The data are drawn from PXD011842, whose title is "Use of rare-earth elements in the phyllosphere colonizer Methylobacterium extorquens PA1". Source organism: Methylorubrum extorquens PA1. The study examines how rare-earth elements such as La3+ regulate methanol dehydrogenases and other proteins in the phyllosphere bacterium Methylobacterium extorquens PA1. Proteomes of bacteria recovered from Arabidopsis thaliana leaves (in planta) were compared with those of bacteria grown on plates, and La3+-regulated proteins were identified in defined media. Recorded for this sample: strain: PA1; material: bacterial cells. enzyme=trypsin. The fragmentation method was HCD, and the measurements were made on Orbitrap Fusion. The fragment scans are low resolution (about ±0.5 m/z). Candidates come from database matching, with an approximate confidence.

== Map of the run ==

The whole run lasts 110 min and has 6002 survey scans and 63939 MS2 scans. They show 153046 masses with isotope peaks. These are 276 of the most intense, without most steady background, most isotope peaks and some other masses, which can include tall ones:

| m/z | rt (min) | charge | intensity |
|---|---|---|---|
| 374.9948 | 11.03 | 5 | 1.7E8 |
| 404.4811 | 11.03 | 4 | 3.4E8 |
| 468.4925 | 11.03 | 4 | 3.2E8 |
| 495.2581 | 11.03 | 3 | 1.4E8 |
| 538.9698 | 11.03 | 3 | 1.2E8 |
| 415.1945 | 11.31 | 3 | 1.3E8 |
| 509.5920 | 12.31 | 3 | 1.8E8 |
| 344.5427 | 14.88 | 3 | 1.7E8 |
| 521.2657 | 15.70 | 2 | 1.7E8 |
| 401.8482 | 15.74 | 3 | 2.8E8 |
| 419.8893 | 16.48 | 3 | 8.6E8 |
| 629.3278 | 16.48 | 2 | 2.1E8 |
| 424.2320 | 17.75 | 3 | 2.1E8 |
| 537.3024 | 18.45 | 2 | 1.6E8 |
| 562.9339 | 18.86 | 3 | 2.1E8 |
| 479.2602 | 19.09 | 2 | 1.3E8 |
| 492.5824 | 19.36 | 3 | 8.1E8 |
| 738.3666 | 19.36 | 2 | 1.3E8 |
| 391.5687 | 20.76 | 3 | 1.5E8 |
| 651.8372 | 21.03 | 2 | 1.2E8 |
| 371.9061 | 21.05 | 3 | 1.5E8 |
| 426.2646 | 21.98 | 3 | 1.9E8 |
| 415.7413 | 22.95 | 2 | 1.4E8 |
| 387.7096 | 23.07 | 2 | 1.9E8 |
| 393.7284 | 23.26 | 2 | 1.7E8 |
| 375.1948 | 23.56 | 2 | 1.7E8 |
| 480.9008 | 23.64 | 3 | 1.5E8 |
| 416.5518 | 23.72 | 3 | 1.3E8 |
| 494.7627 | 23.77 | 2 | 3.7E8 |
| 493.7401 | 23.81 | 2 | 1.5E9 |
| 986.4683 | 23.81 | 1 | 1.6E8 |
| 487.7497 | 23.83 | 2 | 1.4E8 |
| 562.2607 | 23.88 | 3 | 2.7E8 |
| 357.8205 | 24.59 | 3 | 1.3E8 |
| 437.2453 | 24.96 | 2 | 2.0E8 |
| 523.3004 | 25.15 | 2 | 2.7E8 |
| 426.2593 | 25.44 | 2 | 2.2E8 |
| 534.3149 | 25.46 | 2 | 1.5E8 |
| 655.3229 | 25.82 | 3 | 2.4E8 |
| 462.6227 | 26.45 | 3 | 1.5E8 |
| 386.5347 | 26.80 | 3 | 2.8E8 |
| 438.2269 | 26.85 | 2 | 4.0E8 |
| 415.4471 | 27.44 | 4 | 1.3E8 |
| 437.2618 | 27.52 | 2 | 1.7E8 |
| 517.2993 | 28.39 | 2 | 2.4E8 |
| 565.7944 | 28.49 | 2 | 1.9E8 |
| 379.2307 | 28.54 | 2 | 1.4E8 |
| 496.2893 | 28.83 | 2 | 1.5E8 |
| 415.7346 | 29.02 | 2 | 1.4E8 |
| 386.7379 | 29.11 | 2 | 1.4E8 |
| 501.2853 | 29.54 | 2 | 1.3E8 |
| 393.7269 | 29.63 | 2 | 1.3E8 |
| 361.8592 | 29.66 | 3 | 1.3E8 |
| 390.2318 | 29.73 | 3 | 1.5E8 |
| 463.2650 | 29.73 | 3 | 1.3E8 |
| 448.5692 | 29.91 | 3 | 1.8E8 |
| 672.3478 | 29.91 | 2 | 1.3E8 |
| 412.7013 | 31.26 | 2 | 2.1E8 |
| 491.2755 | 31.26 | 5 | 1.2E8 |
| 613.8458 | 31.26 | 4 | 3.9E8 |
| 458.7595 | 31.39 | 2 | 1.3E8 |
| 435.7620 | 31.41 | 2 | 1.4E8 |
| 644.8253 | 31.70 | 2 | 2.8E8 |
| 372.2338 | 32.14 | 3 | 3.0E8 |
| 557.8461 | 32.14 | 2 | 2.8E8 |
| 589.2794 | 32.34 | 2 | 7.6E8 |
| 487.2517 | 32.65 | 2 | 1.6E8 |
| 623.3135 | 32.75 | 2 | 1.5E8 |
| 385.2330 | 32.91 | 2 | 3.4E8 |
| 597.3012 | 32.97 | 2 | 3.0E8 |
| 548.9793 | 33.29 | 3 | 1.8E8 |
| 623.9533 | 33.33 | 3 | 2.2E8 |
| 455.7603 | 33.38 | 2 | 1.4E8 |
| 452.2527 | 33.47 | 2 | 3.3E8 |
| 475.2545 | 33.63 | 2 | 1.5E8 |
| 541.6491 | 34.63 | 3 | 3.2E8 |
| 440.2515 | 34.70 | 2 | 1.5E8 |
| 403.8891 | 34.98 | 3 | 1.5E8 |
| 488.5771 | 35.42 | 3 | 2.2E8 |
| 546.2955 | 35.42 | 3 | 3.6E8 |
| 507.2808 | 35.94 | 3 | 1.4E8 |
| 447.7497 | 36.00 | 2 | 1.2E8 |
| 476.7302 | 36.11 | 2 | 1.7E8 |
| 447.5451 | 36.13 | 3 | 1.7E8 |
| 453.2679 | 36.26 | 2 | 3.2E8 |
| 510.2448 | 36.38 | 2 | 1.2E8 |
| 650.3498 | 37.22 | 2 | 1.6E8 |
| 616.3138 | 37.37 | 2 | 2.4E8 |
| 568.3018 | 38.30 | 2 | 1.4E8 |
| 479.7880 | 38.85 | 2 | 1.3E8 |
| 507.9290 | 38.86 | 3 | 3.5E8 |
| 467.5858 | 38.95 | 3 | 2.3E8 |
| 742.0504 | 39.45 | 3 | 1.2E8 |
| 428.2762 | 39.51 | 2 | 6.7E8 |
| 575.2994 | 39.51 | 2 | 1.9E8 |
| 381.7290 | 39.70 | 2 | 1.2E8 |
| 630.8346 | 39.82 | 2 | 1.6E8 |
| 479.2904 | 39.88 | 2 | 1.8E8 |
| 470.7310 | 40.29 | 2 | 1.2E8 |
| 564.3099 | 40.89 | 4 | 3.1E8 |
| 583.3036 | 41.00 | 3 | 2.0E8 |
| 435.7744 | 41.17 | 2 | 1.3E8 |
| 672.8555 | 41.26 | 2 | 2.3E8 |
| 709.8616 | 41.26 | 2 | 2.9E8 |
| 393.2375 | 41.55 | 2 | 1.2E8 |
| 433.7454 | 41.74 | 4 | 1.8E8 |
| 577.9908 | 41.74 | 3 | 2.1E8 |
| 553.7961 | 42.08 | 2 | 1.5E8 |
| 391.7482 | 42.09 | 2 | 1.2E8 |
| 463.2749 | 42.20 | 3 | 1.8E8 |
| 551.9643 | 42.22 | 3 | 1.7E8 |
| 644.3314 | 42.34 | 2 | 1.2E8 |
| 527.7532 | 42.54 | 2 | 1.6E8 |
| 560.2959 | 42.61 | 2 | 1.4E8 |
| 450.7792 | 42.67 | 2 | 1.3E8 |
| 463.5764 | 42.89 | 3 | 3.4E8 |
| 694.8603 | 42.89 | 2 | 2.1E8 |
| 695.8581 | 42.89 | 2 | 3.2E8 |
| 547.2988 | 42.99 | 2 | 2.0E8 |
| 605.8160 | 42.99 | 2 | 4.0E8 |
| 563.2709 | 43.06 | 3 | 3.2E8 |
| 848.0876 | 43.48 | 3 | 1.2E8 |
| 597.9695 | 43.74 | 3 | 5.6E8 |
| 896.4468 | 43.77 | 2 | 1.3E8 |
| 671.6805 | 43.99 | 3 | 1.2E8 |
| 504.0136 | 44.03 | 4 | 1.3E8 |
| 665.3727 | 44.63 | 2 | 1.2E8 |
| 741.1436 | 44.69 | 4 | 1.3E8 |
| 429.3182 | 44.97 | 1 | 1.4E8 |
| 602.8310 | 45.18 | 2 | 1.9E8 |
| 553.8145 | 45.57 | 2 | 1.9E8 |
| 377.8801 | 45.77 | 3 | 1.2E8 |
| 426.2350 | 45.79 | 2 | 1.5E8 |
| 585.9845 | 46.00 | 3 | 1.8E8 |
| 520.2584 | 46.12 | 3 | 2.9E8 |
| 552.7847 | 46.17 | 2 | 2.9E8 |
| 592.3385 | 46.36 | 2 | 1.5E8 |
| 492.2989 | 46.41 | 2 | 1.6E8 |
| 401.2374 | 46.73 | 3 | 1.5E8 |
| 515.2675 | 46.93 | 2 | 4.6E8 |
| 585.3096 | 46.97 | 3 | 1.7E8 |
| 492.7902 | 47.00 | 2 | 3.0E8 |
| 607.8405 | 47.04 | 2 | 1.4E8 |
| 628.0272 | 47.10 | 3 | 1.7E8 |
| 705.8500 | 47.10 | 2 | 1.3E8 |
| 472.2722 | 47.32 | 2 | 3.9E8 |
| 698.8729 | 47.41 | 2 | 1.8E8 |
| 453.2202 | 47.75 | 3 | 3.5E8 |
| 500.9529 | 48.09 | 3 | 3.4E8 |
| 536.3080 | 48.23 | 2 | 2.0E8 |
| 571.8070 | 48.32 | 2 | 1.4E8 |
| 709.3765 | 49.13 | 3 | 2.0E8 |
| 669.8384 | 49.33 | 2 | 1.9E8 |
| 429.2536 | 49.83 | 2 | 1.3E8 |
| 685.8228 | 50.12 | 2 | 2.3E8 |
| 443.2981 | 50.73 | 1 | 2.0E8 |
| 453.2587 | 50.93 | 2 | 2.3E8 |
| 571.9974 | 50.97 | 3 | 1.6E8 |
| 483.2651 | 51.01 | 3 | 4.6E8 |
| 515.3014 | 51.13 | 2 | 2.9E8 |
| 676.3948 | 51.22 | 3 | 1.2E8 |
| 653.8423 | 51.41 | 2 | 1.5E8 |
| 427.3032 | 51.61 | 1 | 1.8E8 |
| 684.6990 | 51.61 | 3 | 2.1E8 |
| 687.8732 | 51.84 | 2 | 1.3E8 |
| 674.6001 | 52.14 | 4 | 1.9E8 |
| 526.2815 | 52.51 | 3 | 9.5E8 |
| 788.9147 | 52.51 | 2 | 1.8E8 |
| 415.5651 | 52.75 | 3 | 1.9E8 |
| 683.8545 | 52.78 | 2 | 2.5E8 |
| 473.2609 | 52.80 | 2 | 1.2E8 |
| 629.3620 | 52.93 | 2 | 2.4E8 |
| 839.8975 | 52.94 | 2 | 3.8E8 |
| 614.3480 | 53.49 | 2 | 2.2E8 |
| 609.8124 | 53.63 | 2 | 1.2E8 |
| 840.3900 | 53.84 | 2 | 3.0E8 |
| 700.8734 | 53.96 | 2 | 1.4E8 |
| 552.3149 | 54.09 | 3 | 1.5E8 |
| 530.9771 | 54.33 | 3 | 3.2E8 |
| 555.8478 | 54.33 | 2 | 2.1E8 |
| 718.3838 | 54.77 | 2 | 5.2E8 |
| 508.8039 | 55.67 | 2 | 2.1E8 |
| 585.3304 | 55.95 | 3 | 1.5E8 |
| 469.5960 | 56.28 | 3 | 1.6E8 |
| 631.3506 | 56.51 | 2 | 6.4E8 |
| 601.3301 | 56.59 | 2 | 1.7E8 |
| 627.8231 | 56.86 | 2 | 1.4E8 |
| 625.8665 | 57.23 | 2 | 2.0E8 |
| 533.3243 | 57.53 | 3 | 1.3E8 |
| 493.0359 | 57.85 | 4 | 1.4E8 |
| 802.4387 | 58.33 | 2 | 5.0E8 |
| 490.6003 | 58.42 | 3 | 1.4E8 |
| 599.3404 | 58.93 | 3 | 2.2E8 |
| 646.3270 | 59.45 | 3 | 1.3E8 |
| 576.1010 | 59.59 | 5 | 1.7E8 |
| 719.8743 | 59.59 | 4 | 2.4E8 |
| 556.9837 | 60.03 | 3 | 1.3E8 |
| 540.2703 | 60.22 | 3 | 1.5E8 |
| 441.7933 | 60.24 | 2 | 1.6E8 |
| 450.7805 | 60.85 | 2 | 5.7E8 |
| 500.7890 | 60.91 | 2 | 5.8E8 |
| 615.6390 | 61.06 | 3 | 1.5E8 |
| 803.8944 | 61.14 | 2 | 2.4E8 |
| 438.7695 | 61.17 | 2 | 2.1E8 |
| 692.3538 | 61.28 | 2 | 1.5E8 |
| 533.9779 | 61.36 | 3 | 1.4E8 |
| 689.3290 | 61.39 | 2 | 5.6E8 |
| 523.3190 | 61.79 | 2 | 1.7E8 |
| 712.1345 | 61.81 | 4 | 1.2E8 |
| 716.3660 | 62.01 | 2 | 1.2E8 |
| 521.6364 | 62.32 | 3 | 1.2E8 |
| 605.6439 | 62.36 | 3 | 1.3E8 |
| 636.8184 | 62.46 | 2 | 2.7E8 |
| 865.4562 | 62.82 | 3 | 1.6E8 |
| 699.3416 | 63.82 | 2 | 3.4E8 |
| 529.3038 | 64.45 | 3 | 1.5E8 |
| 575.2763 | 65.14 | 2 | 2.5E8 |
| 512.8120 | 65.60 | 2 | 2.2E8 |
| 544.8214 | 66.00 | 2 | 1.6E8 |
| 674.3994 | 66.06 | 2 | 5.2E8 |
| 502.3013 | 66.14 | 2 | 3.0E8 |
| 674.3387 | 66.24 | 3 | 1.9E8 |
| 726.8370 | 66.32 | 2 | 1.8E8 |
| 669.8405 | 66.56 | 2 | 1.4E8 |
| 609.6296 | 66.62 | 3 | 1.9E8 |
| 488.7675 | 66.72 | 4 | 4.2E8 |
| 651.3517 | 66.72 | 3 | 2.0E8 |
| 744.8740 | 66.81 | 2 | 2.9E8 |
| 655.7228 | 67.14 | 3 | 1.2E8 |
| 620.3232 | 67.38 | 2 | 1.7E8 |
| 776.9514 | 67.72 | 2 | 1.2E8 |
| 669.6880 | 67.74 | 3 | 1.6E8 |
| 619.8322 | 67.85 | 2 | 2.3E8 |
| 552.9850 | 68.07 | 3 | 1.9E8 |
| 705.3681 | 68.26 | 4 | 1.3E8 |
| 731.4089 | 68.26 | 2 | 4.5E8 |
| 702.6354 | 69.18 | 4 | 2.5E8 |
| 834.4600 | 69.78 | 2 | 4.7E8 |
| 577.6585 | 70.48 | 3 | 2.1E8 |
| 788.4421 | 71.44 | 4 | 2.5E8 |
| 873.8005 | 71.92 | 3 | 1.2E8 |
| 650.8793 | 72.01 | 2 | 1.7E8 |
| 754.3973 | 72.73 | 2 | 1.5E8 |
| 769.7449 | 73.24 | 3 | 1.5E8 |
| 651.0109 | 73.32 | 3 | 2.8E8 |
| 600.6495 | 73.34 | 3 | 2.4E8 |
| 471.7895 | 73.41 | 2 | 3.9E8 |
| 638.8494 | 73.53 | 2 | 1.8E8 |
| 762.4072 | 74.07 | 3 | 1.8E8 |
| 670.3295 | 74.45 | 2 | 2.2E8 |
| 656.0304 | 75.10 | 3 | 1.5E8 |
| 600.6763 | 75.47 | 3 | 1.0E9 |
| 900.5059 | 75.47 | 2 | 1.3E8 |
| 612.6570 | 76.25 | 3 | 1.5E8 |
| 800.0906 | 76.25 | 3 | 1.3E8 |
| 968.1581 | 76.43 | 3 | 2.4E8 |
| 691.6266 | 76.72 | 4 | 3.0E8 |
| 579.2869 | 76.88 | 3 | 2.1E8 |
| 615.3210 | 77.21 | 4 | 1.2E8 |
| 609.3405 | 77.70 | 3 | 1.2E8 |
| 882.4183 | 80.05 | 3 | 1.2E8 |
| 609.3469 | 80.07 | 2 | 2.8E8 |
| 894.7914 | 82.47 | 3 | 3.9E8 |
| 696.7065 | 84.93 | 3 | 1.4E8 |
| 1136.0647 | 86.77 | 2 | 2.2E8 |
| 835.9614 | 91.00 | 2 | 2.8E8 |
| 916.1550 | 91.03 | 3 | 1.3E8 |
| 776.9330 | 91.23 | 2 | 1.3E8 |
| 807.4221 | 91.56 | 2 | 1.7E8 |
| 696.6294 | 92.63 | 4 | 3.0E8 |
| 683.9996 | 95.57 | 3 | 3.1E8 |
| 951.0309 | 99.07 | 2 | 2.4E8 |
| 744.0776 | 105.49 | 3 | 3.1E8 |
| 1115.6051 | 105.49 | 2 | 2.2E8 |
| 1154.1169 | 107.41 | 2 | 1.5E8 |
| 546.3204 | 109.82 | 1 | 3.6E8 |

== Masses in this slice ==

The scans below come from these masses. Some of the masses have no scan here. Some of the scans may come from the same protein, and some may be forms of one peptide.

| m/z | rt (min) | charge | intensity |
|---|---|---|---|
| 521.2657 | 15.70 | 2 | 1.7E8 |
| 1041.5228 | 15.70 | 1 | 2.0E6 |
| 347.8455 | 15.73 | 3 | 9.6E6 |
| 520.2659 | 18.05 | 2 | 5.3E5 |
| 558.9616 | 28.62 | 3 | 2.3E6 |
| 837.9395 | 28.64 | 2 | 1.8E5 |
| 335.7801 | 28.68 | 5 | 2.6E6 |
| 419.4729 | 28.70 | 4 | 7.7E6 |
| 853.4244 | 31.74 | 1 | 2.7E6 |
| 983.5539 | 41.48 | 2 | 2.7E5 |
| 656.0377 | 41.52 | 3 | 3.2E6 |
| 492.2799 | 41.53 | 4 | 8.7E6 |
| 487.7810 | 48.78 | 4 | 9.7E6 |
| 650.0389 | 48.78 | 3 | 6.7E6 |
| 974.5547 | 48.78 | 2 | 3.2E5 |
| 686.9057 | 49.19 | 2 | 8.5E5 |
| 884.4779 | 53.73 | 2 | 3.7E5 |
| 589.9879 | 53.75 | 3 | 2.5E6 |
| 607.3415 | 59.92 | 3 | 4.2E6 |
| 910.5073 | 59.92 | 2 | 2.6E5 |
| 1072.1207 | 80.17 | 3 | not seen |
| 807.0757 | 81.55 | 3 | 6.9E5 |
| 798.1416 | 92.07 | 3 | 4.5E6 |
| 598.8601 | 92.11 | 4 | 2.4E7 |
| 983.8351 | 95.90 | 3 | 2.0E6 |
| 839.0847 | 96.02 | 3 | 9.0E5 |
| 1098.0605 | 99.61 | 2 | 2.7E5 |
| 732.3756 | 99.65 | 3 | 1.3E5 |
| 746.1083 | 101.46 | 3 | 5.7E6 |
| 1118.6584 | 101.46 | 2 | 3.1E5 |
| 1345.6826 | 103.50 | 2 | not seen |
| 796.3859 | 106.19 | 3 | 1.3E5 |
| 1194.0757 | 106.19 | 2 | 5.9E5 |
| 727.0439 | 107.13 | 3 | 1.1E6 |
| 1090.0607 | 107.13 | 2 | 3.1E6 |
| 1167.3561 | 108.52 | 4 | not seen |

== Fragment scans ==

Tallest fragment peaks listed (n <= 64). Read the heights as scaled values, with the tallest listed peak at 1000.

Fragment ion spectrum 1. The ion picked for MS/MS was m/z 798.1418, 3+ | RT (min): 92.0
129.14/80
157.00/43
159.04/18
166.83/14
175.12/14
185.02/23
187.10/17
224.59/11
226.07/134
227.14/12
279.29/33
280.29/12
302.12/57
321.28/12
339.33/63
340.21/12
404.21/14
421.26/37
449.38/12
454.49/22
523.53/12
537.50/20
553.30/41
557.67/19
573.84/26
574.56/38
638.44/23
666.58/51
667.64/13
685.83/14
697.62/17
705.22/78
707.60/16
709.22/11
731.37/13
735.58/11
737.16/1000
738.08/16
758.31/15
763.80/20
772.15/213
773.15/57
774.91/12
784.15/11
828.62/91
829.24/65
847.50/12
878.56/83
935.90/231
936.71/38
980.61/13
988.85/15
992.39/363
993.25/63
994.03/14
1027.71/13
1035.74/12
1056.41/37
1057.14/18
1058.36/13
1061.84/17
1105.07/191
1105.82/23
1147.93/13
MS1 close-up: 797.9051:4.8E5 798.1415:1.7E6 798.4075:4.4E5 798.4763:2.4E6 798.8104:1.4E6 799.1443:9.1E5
Peptide call: AIPKIDVLPVQGINVYDILRR
Certainty: 90%
Protein: Large ribosomal subunit protein uL4 (rplD, A9W4Q2, Methylorubrum extorquens)
Peak labels:
185.02 → b2
279.29 → y4++
638.44 → b6
737.16 → y19+++ or b7
772.15 → y13++
828.62 → y14++
935.90 → y16++
992.39 → y17++
1056.41 → y18++
1105.07 → y19++

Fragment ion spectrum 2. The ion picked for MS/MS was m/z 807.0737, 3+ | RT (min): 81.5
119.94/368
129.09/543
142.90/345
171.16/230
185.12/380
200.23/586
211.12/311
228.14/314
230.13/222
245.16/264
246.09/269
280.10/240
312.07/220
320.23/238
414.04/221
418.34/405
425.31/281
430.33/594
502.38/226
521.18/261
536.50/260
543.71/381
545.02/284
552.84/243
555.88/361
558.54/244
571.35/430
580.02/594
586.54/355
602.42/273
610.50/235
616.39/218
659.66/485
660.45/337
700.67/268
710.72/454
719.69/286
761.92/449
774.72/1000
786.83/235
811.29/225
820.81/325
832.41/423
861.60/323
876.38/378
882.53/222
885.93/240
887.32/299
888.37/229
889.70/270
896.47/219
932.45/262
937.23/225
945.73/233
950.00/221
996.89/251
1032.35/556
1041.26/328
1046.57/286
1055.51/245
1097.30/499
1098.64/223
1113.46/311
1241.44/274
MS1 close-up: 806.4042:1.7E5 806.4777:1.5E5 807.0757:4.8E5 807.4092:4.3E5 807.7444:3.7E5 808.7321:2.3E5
Peptide call: NLLKQLGFEDVDDASDGTAALAR
Certainty: 90%
Protein: Response regulator (BK022_06525, A0A1S1P7M1, Methylorubrum extorquens)
Peak labels:
200.23 → a2
228.14 → b2 or y2-H2O
246.09 → y2
430.33 → y4
580.02 → b10++
602.42 → y6
659.66 → y7
710.72 → b6
774.72 → y8
861.60 → y9
932.45 → y10

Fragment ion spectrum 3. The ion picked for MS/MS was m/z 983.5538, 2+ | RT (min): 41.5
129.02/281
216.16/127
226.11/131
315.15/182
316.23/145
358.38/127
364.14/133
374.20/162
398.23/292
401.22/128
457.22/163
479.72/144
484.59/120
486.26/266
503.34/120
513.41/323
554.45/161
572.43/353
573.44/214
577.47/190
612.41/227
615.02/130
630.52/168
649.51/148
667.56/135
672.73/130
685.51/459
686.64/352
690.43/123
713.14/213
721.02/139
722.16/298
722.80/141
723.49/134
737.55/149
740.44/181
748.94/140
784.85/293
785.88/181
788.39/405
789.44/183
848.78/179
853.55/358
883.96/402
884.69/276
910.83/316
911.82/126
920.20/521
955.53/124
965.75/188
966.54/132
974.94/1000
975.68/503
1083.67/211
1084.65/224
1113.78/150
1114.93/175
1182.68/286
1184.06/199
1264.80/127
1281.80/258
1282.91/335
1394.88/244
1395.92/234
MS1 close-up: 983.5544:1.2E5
Peptide call: AKASTLIVVDDIKVDNHK
Certainty: 99%
Protein: Large ribosomal subunit protein uL4 (rplD, A9W4Q2, Methylorubrum extorquens)
Peak labels:
358.38 → b4
398.23 → y3
513.41 → y4
554.45 → b6-H2O
572.43 → b6
612.41 → y5
667.56 → b7-H2O
685.51 → b7
723.49 → y6-NH3
740.44 → y6
848.78 → y15++
853.55 → y7
883.96 → y16++
910.83 → b17++
974.94 → precursor-H2O++
1083.67 → y9
1113.78 → b11
1182.68 → y10
1281.80 → y11
1394.88 → y12
1395.92 → y12 iso1

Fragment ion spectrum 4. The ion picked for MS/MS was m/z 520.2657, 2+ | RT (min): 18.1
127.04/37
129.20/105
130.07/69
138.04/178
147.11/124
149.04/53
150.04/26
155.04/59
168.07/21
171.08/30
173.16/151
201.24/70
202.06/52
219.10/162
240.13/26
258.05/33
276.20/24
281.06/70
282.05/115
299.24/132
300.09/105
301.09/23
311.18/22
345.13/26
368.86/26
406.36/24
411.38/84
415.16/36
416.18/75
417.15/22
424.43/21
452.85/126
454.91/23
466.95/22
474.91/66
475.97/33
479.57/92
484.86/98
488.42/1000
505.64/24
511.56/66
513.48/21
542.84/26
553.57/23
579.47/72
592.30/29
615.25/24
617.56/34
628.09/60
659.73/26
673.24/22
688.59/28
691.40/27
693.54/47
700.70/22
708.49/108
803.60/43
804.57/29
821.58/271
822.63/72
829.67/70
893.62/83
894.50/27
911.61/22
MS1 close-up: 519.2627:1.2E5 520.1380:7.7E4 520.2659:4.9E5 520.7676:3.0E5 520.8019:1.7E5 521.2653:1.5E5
Peptide call: AM(ox)IERFEK
Certainty: 99%
Protein: Large ribosomal subunit protein uL4 (rplD, A9W4Q2, Methylorubrum extorquens)
Peak labels:
129.20 → y1-H2O
147.11 → y1
201.24 → b2-H2O
219.10 → b2
276.20 → y2
406.36 → y3-NH3
411.38 → y6++
484.86 → y7++
579.47 → y4
617.56 → b5
708.49 → y5
803.60 → y6-H2O
821.58 → y6
822.63 → y6 iso1
893.62 → b7
894.50 → b7 iso1

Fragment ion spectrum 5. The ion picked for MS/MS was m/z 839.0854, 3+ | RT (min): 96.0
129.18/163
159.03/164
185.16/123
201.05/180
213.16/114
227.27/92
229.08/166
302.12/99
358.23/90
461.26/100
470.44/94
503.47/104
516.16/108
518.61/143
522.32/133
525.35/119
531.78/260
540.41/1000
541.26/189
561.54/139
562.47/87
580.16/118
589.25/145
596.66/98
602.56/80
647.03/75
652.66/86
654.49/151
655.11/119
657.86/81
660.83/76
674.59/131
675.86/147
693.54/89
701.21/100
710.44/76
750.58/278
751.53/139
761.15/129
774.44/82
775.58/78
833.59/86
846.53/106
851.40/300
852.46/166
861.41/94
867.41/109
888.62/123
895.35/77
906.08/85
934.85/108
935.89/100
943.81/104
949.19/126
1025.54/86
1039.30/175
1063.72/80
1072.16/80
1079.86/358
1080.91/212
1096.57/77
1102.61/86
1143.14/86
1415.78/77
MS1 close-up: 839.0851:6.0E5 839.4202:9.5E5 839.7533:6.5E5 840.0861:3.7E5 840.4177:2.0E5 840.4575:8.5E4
Peptide call: KYGLVISDWNMEPMTGYELLR
Certainty: 99%
Protein: Response regulator (BK022_06525, A0A1S1P7M1, Methylorubrum extorquens)
Peak labels:
159.03 → immonium W
540.41 → y9++
561.54 → b5
580.16 → b10-H2O++
589.25 → b10++
654.49 → b11++
674.59 → b6
693.54 → y5
750.58 → y6
751.53 → y6 iso1
851.40 → y7
852.46 → y7 iso1
1079.86 → y9
1080.91 → y9 iso1

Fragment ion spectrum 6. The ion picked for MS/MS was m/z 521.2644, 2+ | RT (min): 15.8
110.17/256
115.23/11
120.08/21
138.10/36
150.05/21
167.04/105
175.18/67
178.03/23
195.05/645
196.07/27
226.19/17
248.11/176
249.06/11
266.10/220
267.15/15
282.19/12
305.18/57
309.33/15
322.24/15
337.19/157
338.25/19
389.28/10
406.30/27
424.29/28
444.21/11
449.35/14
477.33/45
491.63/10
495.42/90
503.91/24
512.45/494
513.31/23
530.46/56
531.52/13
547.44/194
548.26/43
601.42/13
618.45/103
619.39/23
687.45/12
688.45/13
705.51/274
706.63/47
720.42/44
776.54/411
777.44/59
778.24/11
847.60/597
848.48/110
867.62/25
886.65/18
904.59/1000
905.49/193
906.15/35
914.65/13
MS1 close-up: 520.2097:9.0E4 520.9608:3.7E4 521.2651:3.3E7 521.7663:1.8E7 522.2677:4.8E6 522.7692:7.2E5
Peptide call: HGAASAPQFR
Certainty: 99%
Protein: Large ribosomal subunit protein uL4 (rplD, A9W4Q2, Methylorubrum extorquens)
Peak labels:
120.08 → immonium F
175.18 → y1
195.05 → b2
248.11 → b3-H2O or b6++
266.10 → b3
305.18 → y2-NH3
337.19 → b4
406.30 → b5-H2O
424.29 → b5
477.33 → b6-H2O
495.42 → b6
512.45 → precursor-H2O++
530.46 → y4-NH3
531.52 → y4-NH3 iso1
547.44 → y4
548.26 → y4 iso1
618.45 → y5
619.39 → y5 iso1
705.51 → y6
706.63 → y6 iso1
720.42 → b8
776.54 → y7
777.44 → y7 iso1
847.60 → y8
848.48 → y8 iso1
867.62 → b9
904.59 → y9
905.49 → y9 iso1

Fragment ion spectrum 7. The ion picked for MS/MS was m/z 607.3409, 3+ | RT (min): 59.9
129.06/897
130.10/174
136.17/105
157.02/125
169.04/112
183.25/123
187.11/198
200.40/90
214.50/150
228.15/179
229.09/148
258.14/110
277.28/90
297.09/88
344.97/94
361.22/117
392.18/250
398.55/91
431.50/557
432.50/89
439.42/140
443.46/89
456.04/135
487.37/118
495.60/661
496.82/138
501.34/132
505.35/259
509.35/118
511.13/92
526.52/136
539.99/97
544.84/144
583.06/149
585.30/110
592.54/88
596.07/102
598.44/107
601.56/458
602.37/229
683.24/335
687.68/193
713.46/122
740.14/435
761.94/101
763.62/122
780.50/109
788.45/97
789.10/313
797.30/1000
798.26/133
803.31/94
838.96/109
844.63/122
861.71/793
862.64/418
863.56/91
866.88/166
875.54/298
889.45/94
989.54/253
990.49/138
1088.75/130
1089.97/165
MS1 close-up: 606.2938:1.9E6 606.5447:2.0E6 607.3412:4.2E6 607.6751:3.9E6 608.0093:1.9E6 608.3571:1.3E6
Peptide call: AGVNNYIVKPFNAATLK
Certainty: 99%
Protein: Response regulator (BK022_06525, A0A1S1P7M1, Methylorubrum extorquens)
Peak labels:
129.06 → b2
136.17 → immonium Y
228.15 → b3
361.22 → y3
431.50 → y8++
456.04 → b5 or y12+++
495.60 → y9++
544.84 → y10++
683.24 → y12++
740.14 → y13++
797.30 → y14++
861.71 → y8
862.64 → y8 iso1
989.54 → y9
990.49 → y9 iso1
1088.75 → y10

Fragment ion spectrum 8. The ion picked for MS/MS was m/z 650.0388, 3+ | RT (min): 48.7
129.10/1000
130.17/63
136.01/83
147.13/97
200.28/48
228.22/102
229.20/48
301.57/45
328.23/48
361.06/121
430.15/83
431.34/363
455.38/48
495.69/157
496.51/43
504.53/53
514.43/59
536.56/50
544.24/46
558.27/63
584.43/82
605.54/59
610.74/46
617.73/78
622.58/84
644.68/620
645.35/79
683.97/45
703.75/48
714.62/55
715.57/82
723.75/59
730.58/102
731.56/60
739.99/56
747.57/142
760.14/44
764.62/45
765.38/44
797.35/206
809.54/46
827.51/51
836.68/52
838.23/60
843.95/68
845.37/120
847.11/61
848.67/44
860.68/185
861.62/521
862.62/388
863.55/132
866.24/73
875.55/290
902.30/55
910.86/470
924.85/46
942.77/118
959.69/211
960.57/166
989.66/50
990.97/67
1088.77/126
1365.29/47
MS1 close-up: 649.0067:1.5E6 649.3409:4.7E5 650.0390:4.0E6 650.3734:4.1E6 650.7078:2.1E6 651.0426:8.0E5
Against scan 7, this peptide measures about 128.09 Da heavier. The peaks in common include that scan's y8, y9, y9++, y10, y13++ and y14++.
Peptide call: KAGVNNYIVKPFNAATLK
Certainty: 99%
Protein: Response regulator (BK022_06525, A0A1S1P7M1, Methylorubrum extorquens)
Peak labels:
129.10 → b3++ or y1-H2O
136.01 → immonium Y
147.13 → y1
200.28 → b2
495.69 → y9++
584.43 → b6
714.62 → b13-H2O++
723.75 → b13++
730.58 → b7-NH3
731.56 → b7-NH3 iso1
739.99 → y13++
747.57 → b7 or y7-NH3
764.62 → y7
797.35 → y14++
845.37 → b16++
860.68 → b8
861.62 → y8
866.24 → y16-H2O++
910.86 → y17++
959.69 → b9
989.66 → y9
1088.77 → y10

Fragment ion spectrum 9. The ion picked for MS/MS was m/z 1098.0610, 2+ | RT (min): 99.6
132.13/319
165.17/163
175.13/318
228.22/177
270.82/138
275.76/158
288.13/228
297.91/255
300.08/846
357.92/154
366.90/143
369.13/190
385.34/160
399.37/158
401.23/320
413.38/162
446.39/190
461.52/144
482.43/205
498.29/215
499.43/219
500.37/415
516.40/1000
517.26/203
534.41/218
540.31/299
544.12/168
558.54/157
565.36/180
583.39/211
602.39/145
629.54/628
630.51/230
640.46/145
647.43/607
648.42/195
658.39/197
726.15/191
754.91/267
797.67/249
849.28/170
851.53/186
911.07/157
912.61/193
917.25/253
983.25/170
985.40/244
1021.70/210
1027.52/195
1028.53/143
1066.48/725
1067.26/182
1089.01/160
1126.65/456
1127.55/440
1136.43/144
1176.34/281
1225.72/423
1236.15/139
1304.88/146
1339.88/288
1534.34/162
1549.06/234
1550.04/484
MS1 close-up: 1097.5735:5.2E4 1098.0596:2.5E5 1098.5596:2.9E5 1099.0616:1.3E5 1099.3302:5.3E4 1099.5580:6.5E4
Peptide call: ALDLSM(ox)PILVVDDYQTMVR
Certainty: 99%
Protein: Response regulator (BK022_06525, A0A1S1P7M1, Methylorubrum extorquens)
Peak labels:
175.13 → y1
300.08 → b3
385.34 → a4
413.38 → b4
482.43 → b5-H2O
500.37 → b5
629.54 → b6-H2O
630.51 → b6-H2O iso1
647.43 → b6
648.42 → b6 iso1
797.67 → y6
912.61 → y7
1027.52 → y8
1028.53 → y8 iso1
1089.01 → precursor-H2O++
1126.65 → y9
1225.72 → y10
1549.06 → y13

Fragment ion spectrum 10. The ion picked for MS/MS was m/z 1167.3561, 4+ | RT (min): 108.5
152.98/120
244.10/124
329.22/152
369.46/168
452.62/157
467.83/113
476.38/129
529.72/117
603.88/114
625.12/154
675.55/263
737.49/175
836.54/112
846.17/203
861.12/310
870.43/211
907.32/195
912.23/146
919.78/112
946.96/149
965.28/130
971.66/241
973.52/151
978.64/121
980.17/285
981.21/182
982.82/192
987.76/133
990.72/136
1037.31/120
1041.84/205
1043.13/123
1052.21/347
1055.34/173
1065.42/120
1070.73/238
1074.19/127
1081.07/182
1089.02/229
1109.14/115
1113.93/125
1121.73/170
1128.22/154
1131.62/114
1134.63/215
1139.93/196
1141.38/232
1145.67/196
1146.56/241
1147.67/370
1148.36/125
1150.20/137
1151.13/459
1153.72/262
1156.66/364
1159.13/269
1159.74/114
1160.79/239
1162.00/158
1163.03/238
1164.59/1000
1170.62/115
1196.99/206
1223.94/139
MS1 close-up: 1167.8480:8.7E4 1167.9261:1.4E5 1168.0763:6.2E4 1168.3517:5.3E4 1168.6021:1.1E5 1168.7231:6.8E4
Peptide call: unassigned

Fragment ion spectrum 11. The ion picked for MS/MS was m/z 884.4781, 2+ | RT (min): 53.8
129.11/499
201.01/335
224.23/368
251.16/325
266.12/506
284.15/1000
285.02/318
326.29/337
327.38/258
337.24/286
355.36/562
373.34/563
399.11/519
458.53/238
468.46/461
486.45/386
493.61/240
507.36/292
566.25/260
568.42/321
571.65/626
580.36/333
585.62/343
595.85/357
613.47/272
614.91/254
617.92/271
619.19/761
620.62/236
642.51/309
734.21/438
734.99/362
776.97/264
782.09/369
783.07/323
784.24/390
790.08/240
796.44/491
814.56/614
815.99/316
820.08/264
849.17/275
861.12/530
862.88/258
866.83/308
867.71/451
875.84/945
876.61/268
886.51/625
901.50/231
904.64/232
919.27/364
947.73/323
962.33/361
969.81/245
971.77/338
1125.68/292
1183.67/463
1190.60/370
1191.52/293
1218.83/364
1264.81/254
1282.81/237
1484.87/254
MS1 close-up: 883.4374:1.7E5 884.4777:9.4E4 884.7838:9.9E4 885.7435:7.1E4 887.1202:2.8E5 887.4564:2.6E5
Peptide call: ASTLIVVDDIKVDN(deam)HK
Certainty: 99%
Protein: Large ribosomal subunit protein uL4 (rplD, A9W4Q2, Methylorubrum extorquens)
Peak labels:
129.11 → y1-H2O
284.15 → y2
355.36 → b4-H2O
373.34 → b4
399.11 → y3
458.53 → a5
486.45 → b5
585.62 → b6
613.47 → y5
849.17 → y15++
875.84 → precursor-H2O++
969.81 → y8
1183.67 → y10
1264.81 → y11-H2O
1282.81 → y11
1484.87 → b14

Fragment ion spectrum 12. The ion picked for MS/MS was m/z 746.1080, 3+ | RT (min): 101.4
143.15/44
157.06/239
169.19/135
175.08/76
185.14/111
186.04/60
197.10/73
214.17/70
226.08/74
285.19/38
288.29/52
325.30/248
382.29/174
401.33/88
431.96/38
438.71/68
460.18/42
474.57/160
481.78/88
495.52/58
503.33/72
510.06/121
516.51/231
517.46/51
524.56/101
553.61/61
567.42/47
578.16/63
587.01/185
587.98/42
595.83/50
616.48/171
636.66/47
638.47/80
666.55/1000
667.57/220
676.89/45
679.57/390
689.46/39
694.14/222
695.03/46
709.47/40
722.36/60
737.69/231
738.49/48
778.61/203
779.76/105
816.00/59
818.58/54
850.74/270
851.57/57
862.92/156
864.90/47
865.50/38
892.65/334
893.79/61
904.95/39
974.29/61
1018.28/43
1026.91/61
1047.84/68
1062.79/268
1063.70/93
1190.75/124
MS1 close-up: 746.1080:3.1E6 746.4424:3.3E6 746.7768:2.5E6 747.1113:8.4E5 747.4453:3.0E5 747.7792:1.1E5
Relative to scan 1, the neutral mass is about 156.10 Da lighter. Shared peaks include that scan's b6. Shifted by that mass, divided by the ion's charge: that scan's y13++ to 694.14 (y12++ here), y19++ to 1026.91 (y18++ here).
Peptide call: AIPKIDVLPVQGINVYDILR
Certainty: 99%
Protein: Large ribosomal subunit protein uL4 (rplD, A9W4Q2, Methylorubrum extorquens)
Peak labels:
288.29 → y2
401.33 → y3
474.57 → b9++
495.52 → a5
516.51 → y4
517.46 → y4 iso1
587.01 → y10-H2O++
616.48 → b12++
638.47 → b6
679.57 → y5
694.14 → y12++
737.69 → b7
738.49 → b7 iso1
778.61 → y6
850.74 → b8
851.57 → b8 iso1
892.65 → y7
893.79 → y7 iso1
1026.91 → y18++
1062.79 → y9
1063.70 → y9 iso1
1190.75 → y10

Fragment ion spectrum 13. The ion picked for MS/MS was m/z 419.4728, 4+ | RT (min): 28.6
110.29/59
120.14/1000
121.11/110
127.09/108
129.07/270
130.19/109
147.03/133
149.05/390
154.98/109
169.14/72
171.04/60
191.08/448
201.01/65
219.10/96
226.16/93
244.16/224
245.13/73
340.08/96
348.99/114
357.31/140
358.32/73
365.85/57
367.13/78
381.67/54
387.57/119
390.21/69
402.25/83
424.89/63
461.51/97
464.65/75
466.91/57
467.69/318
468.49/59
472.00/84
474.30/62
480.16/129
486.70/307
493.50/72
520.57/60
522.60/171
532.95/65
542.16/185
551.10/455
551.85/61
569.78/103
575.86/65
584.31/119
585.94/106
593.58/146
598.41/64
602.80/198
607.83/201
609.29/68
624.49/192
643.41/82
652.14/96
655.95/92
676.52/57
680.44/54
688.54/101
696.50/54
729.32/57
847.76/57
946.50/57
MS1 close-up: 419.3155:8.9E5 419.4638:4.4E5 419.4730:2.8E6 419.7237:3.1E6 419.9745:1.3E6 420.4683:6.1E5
Peptide call: AFGPVVRDHSHDLPK
Certainty: 99%
Protein: Large ribosomal subunit protein uL4 (rplD, A9W4Q2, Methylorubrum extorquens)
Peak labels:
120.14 → immonium F
129.07 → y1-H2O
147.03 → y1
191.08 → a2
201.01 → b2-H2O
219.10 → b2
226.16 → y2-H2O
244.16 → y2
348.99 → y6++
357.31 → y3
402.25 → y10+++ or b11+++
467.69 → y12+++
486.70 → y13+++
602.80 → y10++ or b11++
609.29 → y5
652.14 → y11++
696.50 → y6

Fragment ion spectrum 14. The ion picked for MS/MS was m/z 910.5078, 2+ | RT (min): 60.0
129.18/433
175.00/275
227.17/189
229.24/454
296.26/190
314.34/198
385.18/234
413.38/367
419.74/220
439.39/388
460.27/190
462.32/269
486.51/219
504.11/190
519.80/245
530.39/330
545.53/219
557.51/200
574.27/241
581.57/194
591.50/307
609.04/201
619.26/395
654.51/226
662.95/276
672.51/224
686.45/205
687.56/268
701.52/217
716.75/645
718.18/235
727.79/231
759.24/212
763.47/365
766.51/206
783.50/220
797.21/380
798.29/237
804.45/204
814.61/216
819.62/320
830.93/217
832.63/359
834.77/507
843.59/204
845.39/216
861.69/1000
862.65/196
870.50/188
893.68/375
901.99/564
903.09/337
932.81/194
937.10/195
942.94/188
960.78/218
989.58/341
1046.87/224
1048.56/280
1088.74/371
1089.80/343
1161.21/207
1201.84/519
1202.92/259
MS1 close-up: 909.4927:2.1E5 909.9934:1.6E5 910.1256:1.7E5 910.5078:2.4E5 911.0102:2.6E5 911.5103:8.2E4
Same neutral mass as scan 7, at another charge and at about the same time. Shared peaks include scan 7's b2, y8, y9, y10 and y14++.
Peptide call: AGVNNYIVKPFNAATLK
Certainty: 90%
Protein: Response regulator (BK022_06525, A0A1S1P7M1, Methylorubrum extorquens)
Peak labels:
129.18 → b2
314.34 → a4
439.39 → b5-NH3
486.51 → y9-H2O++ or y5-NH3
619.26 → b6
797.21 → y14++
814.61 → b8-NH3
843.59 → y8-H2O
861.69 → y8
862.65 → y8 iso1
901.99 → precursor-H2O++
989.58 → y9
1088.74 → y10
1201.84 → y11
1202.92 → y11 iso1

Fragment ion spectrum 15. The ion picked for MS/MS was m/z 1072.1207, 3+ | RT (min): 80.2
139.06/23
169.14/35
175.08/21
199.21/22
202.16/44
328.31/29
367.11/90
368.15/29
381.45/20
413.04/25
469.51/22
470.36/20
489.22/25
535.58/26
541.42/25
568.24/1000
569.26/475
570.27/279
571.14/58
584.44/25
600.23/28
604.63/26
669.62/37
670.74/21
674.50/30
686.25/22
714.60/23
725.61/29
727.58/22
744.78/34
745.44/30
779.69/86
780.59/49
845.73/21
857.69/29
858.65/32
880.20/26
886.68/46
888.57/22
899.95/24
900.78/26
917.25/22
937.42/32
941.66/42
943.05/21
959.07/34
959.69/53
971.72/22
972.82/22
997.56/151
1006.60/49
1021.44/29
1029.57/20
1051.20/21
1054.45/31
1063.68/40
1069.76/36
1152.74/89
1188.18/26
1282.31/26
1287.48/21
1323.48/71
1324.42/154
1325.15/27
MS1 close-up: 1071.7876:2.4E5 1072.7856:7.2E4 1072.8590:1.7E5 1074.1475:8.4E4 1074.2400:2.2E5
Peptide call: not identified

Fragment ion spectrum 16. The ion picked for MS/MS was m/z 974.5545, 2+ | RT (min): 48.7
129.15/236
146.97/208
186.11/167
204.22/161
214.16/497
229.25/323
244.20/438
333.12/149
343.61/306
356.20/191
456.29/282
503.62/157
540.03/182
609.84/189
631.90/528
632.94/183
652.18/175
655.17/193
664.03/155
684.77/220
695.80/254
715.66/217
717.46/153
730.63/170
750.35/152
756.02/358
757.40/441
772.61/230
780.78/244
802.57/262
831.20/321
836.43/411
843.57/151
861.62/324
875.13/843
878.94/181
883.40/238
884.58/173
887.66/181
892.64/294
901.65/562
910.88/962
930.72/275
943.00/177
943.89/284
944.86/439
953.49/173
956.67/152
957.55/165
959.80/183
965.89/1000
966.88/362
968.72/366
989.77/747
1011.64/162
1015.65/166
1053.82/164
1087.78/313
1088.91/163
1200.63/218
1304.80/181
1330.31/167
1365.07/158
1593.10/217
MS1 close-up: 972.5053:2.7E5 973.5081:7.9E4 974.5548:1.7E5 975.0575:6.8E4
Same neutral mass as scan 8, in a different charge state and at about the same time. Recurring here: scan 8's b9, y1, y8, y9 and y17++.
Peptide call: KAGVNNYIVKPFNAATLK
Certainty: 99%
Protein: Response regulator (BK022_06525, A0A1S1P7M1, Methylorubrum extorquens)
Peak labels:
129.15 → y1-H2O
146.97 → y1
229.25 → a3
356.20 → b4
503.62 → y5
730.63 → b7-NH3
843.57 → b8-NH3 or y8-H2O
861.62 → y8
875.13 → y16++
901.65 → b17++ or y17-H2O++
910.88 → y17++
959.80 → b9
965.89 → precursor-H2O++
989.77 → y9
1087.78 → b10
1365.07 → y12
1593.10 → y14

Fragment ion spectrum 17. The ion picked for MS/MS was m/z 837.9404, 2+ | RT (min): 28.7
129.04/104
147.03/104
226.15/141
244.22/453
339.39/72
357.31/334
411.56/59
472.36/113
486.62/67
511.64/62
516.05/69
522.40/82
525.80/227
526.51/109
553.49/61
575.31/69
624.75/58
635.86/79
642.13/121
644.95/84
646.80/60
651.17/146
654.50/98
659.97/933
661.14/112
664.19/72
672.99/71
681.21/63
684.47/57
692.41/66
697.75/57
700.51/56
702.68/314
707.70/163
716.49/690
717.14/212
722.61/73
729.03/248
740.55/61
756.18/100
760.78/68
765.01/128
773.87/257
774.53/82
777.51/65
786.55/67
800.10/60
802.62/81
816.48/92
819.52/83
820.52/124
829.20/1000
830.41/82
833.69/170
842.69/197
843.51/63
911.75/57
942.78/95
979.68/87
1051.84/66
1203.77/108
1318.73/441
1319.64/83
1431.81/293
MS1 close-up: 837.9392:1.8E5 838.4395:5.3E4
Peptide call: AFGPVVRDHSHDLPK
Certainty: 99%
Protein: Large ribosomal subunit protein uL4 (rplD, A9W4Q2, Methylorubrum extorquens)
Peak labels:
226.15 → y2-H2O
244.22 → y2
339.39 → y3-H2O
357.31 → y3
472.36 → b5 or y4
553.49 → b6-H2O
659.97 → b12++
700.51 → y12++
716.49 → b13++
729.03 → y13++
765.01 → b14++
802.62 → y14++
816.48 → y7-NH3
829.20 → precursor-H2O++
833.69 → y7
842.69 → b8
843.51 → b8 iso1
979.68 → b9
1203.77 → y10 or b11
1318.73 → b12
1319.64 → b12 iso1
1431.81 → b13

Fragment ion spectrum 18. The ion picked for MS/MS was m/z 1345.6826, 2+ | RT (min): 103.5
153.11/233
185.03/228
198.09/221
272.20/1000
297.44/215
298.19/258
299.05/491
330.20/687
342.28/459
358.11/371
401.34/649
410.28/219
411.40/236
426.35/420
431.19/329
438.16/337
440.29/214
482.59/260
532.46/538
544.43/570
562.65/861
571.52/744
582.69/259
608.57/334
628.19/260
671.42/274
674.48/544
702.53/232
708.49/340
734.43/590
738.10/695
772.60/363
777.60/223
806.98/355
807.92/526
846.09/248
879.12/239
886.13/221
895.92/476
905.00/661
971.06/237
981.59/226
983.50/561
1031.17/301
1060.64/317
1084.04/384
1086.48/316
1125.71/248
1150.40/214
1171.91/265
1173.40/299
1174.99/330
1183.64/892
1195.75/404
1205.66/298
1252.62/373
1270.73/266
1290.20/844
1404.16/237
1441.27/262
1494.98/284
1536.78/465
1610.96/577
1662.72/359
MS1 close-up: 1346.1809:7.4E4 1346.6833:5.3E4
Peptide call: LDITTLDGGSAGSVELNEAIYGLEPR
Certainty: 90%
Protein: Large ribosomal subunit protein uL4 (rplD, A9W4Q2, Methylorubrum extorquens)
Peak labels:
272.20 → y2
342.28 → b3
401.34 → y3
544.43 → b5
571.52 → y5
734.43 → y6
772.60 → b7
1270.73 → b14-NH3

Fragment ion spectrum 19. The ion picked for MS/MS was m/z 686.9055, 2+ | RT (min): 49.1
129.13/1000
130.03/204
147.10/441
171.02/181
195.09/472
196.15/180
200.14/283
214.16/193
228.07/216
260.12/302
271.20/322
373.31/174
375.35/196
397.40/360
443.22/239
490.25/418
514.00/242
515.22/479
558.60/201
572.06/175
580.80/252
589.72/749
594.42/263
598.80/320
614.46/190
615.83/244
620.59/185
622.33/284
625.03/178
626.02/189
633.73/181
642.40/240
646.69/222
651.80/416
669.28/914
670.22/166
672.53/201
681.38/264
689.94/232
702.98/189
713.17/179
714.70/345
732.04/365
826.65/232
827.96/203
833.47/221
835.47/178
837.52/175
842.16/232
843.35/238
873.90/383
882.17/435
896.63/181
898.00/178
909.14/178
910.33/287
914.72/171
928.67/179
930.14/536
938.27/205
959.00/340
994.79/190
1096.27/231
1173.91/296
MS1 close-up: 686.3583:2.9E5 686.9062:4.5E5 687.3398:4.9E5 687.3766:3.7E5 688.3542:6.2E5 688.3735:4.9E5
Compared with scan 3, this peptide measures about 593.30 Da lighter. Shifted by that mass: scan 3's y6 to 147.10 (y1 here), y7 to 260.12 (y2 here), y9 to 490.25 (y4 here).
Peptide call: AKASTLIVVDDIK
Certainty: 99%
Protein: Large ribosomal subunit protein uL4 (rplD, A9W4Q2, Methylorubrum extorquens)
Peak labels:
129.13 → y1-H2O
147.10 → y1
200.14 → b2
260.12 → y2
271.20 → b3
375.35 → y3
490.25 → y4
651.80 → y12++

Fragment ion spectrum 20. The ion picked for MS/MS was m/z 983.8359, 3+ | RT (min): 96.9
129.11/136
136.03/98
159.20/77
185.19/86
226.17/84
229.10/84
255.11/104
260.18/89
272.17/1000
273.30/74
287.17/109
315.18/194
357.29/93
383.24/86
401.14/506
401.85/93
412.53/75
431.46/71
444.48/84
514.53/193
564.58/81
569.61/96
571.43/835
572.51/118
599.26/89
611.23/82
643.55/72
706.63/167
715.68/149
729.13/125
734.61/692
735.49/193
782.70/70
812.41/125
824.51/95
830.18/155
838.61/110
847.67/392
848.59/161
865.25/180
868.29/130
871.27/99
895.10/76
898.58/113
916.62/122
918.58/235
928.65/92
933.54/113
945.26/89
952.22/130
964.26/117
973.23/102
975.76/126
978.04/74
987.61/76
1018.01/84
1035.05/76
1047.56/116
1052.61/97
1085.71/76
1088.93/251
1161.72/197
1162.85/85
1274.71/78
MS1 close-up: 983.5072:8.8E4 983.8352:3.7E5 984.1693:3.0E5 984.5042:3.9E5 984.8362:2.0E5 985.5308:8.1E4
Compared with scan 18, the neutral mass is about 259.14 Da heavier. The peaks in common include scan 18's y2, y3, y5 and y6.
Peptide call: MKLDITTLDGGSAGSVELNEAIYGLEPR
Certainty: 98%
Protein: Large ribosomal subunit protein uL4 (rplD, A9W4Q2, Methylorubrum extorquens)
Peak labels:
136.03 → immonium Y
260.18 → b2
272.17 → y2
383.24 → y3-H2O
401.14 → y3
514.53 → y4
571.43 → y5
572.51 → y5 iso1
715.68 → b15-H2O++
734.61 → y6
735.49 → y6 iso1
838.61 → b17++
847.67 → y7
848.59 → y7 iso1
895.10 → b18++
898.58 → b8-H2O
916.62 → b8
918.58 → y8
952.22 → b19++
978.04 → precursor-H2O+++
1047.56 → y9
1161.72 → y10
1162.85 → y10 iso1
1274.71 → y11

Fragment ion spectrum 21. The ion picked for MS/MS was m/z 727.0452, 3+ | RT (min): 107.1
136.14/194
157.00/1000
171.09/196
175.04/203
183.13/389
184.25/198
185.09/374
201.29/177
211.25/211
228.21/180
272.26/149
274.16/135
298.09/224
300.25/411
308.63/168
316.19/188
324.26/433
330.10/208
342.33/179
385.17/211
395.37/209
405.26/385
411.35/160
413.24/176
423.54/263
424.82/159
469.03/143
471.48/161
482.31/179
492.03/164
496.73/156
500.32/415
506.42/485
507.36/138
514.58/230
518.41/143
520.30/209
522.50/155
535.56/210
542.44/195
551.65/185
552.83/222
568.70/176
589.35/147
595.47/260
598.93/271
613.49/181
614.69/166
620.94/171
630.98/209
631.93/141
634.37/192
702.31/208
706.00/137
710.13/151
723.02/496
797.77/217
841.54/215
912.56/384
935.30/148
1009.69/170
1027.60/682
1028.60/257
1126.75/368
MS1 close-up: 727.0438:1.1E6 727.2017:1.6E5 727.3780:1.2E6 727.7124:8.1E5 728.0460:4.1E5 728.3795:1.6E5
Against scan 9, this peptide measures about 15.99 Da lighter. Recurring here: scan 9's b3, b5, y7, y8 and y9.
Peptide call: ALDLSMPILVVDDYQTMVR
Certainty: 99%
Protein: Response regulator (BK022_06525, A0A1S1P7M1, Methylorubrum extorquens)
Peak labels:
136.14 → immonium Y
185.09 → b2
272.26 → a3
274.16 → y2
300.25 → b3
395.37 → b4-H2O
405.26 → y3
469.03 → b9-H2O++
500.32 → b5
506.42 → y4
507.36 → y4 iso1
514.58 → y8++
518.41 → b10-H2O++
613.49 → y10++ or b6-H2O
634.37 → y5 or b12++
841.54 → b8
912.56 → y7
1027.60 → y8
1028.60 → y8 iso1
1126.75 → y9

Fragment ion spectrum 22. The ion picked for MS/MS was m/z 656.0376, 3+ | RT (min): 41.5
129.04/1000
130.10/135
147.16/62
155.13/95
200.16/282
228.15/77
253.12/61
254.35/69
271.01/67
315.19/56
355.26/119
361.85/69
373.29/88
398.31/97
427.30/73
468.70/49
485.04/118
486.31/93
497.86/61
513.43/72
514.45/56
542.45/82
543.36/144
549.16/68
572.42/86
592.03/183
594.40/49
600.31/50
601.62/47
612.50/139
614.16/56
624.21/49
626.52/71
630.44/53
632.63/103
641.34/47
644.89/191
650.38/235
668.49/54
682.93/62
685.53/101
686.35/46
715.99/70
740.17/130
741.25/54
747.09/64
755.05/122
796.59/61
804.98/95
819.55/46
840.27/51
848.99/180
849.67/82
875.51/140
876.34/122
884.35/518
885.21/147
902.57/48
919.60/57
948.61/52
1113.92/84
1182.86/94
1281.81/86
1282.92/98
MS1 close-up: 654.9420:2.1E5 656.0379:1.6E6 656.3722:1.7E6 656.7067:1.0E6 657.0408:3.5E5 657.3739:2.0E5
The same neutral mass as scan 3, in a different charge state and at about the same time. The peaks in common include scan 3's b7, b11, y3, y4, y5, y10, y11 and y16++.
Peptide call: AKASTLIVVDDIKVDNHK
Certainty: 99%
Protein: Large ribosomal subunit protein uL4 (rplD, A9W4Q2, Methylorubrum extorquens)
Peak labels:
129.04 → y1-H2O
147.16 → y1
200.16 → b2
254.35 → b3-NH3
398.31 → y3
427.30 → y7++
485.04 → y8++
513.43 → y4
542.45 → y9++
572.42 → b6
592.03 → y10++
594.40 → y5-H2O
612.50 → y5
614.16 → b12++
632.63 → y17+++ or y11-H2O++
641.34 → y11++
650.38 → precursor-H2O+++
668.49 → b7-NH3
685.53 → b7
686.35 → b7 iso1
804.98 → y14++
884.35 → y16++
1113.92 → b11
1182.86 → y10
1281.81 → y11

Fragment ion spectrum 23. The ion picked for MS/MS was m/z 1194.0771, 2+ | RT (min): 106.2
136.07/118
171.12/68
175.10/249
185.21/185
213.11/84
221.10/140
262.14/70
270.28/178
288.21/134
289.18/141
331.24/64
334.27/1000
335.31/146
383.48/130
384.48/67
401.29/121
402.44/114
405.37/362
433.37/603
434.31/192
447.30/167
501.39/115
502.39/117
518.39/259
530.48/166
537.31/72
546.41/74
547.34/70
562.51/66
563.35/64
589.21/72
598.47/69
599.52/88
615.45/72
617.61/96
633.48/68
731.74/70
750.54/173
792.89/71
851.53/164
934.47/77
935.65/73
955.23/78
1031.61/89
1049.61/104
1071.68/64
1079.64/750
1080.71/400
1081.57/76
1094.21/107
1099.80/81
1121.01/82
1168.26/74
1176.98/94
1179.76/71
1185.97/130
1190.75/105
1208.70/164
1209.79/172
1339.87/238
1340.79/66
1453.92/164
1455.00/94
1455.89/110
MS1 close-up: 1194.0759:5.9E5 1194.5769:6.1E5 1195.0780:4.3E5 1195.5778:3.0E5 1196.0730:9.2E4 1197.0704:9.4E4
Against scan 5, this peptide measures about 128.09 Da lighter. The peaks in common include scan 5's y6, y7 and y9. Moved by the same mass: scan 5's b5 to 433.37 (b4 here), b6 to 546.41 (b5 here).
Peptide call: YGLVISDWNMEPMTGYELLR
Certainty: 99%
Protein: Response regulator (BK022_06525, A0A1S1P7M1, Methylorubrum extorquens)
Peak labels:
175.10 → y1
221.10 → b2
270.28 → y2-H2O
288.21 → y2
334.27 → b3
383.48 → y3-H2O
401.29 → y3
405.37 → a4
433.37 → b4
434.31 → b4 iso1
518.39 → a5
530.48 → y4
546.41 → b5
615.45 → b6-H2O
633.48 → b6
750.54 → y6
851.53 → y7
934.47 → b8
1031.61 → b9-NH3
1079.64 → y9
1080.71 → y9 iso1
1179.76 → b10
1185.97 → precursor-NH3++
1190.75 → y10-H2O
1208.70 → y10
1339.87 → y11
1340.79 → y11 iso1
1453.92 → y12
1455.00 → y12 iso1

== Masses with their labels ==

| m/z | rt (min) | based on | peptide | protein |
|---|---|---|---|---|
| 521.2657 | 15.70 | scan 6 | HGAASAPQFR | rplD |
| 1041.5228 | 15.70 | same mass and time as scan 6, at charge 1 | HGAASAPQFR | rplD |
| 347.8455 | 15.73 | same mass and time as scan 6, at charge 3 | HGAASAPQFR | rplD |
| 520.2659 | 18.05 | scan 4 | AM(ox)IERFEK | rplD |
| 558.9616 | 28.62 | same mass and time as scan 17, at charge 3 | AFGPVVRDHSHDLPK | rplD |
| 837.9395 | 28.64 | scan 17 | AFGPVVRDHSHDLPK | rplD |
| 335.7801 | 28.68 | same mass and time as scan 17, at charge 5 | AFGPVVRDHSHDLPK | rplD |
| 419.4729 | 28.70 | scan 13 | AFGPVVRDHSHDLPK | rplD |
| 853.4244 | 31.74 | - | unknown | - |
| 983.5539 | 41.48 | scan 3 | AKASTLIVVDDIKVDNHK | rplD |
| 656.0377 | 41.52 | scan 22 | AKASTLIVVDDIKVDNHK | rplD |
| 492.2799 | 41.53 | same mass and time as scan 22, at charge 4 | AKASTLIVVDDIKVDNHK | rplD |
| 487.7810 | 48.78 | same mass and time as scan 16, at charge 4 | KAGVNNYIVKPFNAATLK | Response regulator (A0A1S1P7M1) |
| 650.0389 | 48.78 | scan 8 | KAGVNNYIVKPFNAATLK | Response regulator (A0A1S1P7M1) |
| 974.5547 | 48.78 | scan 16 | KAGVNNYIVKPFNAATLK | Response regulator (A0A1S1P7M1) |
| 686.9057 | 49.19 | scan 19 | AKASTLIVVDDIK | rplD |
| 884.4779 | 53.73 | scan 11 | ASTLIVVDDIKVDN(deam)HK | rplD |
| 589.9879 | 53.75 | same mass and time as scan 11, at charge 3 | ASTLIVVDDIKVDN(deam)HK | rplD |
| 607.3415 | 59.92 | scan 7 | AGVNNYIVKPFNAATLK | Response regulator (A0A1S1P7M1) |
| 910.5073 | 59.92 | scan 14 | AGVNNYIVKPFNAATLK | Response regulator (A0A1S1P7M1) |
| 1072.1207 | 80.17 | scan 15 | unknown | - |
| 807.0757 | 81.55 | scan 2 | NLLKQLGFEDVDDASDGTAALAR | Response regulator (A0A1S1P7M1) |
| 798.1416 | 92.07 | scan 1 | AIPKIDVLPVQGINVYDILRR | rplD |
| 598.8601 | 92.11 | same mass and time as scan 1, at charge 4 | AIPKIDVLPVQGINVYDILRR | rplD |
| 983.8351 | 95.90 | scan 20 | MKLDITTLDGGSAGSVELNEAIYGLEPR | rplD |
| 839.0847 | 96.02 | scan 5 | KYGLVISDWNMEPMTGYELLR | Response regulator (A0A1S1P7M1) |
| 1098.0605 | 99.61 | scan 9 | ALDLSM(ox)PILVVDDYQTMVR | Response regulator (A0A1S1P7M1) |
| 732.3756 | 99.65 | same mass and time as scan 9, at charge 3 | ALDLSM(ox)PILVVDDYQTMVR | Response regulator (A0A1S1P7M1) |
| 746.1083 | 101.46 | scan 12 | AIPKIDVLPVQGINVYDILR | rplD |
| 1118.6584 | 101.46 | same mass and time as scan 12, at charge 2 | AIPKIDVLPVQGINVYDILR | rplD |
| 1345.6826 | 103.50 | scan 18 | LDITTLDGGSAGSVELNEAIYGLEPR | rplD |
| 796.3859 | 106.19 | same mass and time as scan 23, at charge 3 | YGLVISDWNMEPMTGYELLR | Response regulator (A0A1S1P7M1) |
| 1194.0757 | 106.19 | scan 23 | YGLVISDWNMEPMTGYELLR | Response regulator (A0A1S1P7M1) |
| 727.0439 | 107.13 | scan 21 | ALDLSMPILVVDDYQTMVR | Response regulator (A0A1S1P7M1) |
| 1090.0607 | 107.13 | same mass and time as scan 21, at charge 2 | ALDLSMPILVVDDYQTMVR | Response regulator (A0A1S1P7M1) |
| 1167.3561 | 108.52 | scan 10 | unknown | - |

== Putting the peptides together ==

- Scans 1, 3, 4, 6, 11, 12, 13, 17, 18, 19, 20 and 22: 10 peptides of Large ribosomal subunit protein uL4 (rplD, A9W4Q2, Methylorubrum extorquens). These scans cover residues 1-28, 74-83, 88-102, 117-134, 137-144 and 168-188 of its 206 residues.
- Scans 2, 5, 7, 8, 9, 14, 16, 21 and 23: 6 peptides of Response regulator (BK022_06525, A0A1S1P7M1, Methylorubrum extorquens). These scans cover residues 2-20, 24-46, 51-71 and 101-118 of its 127 residues.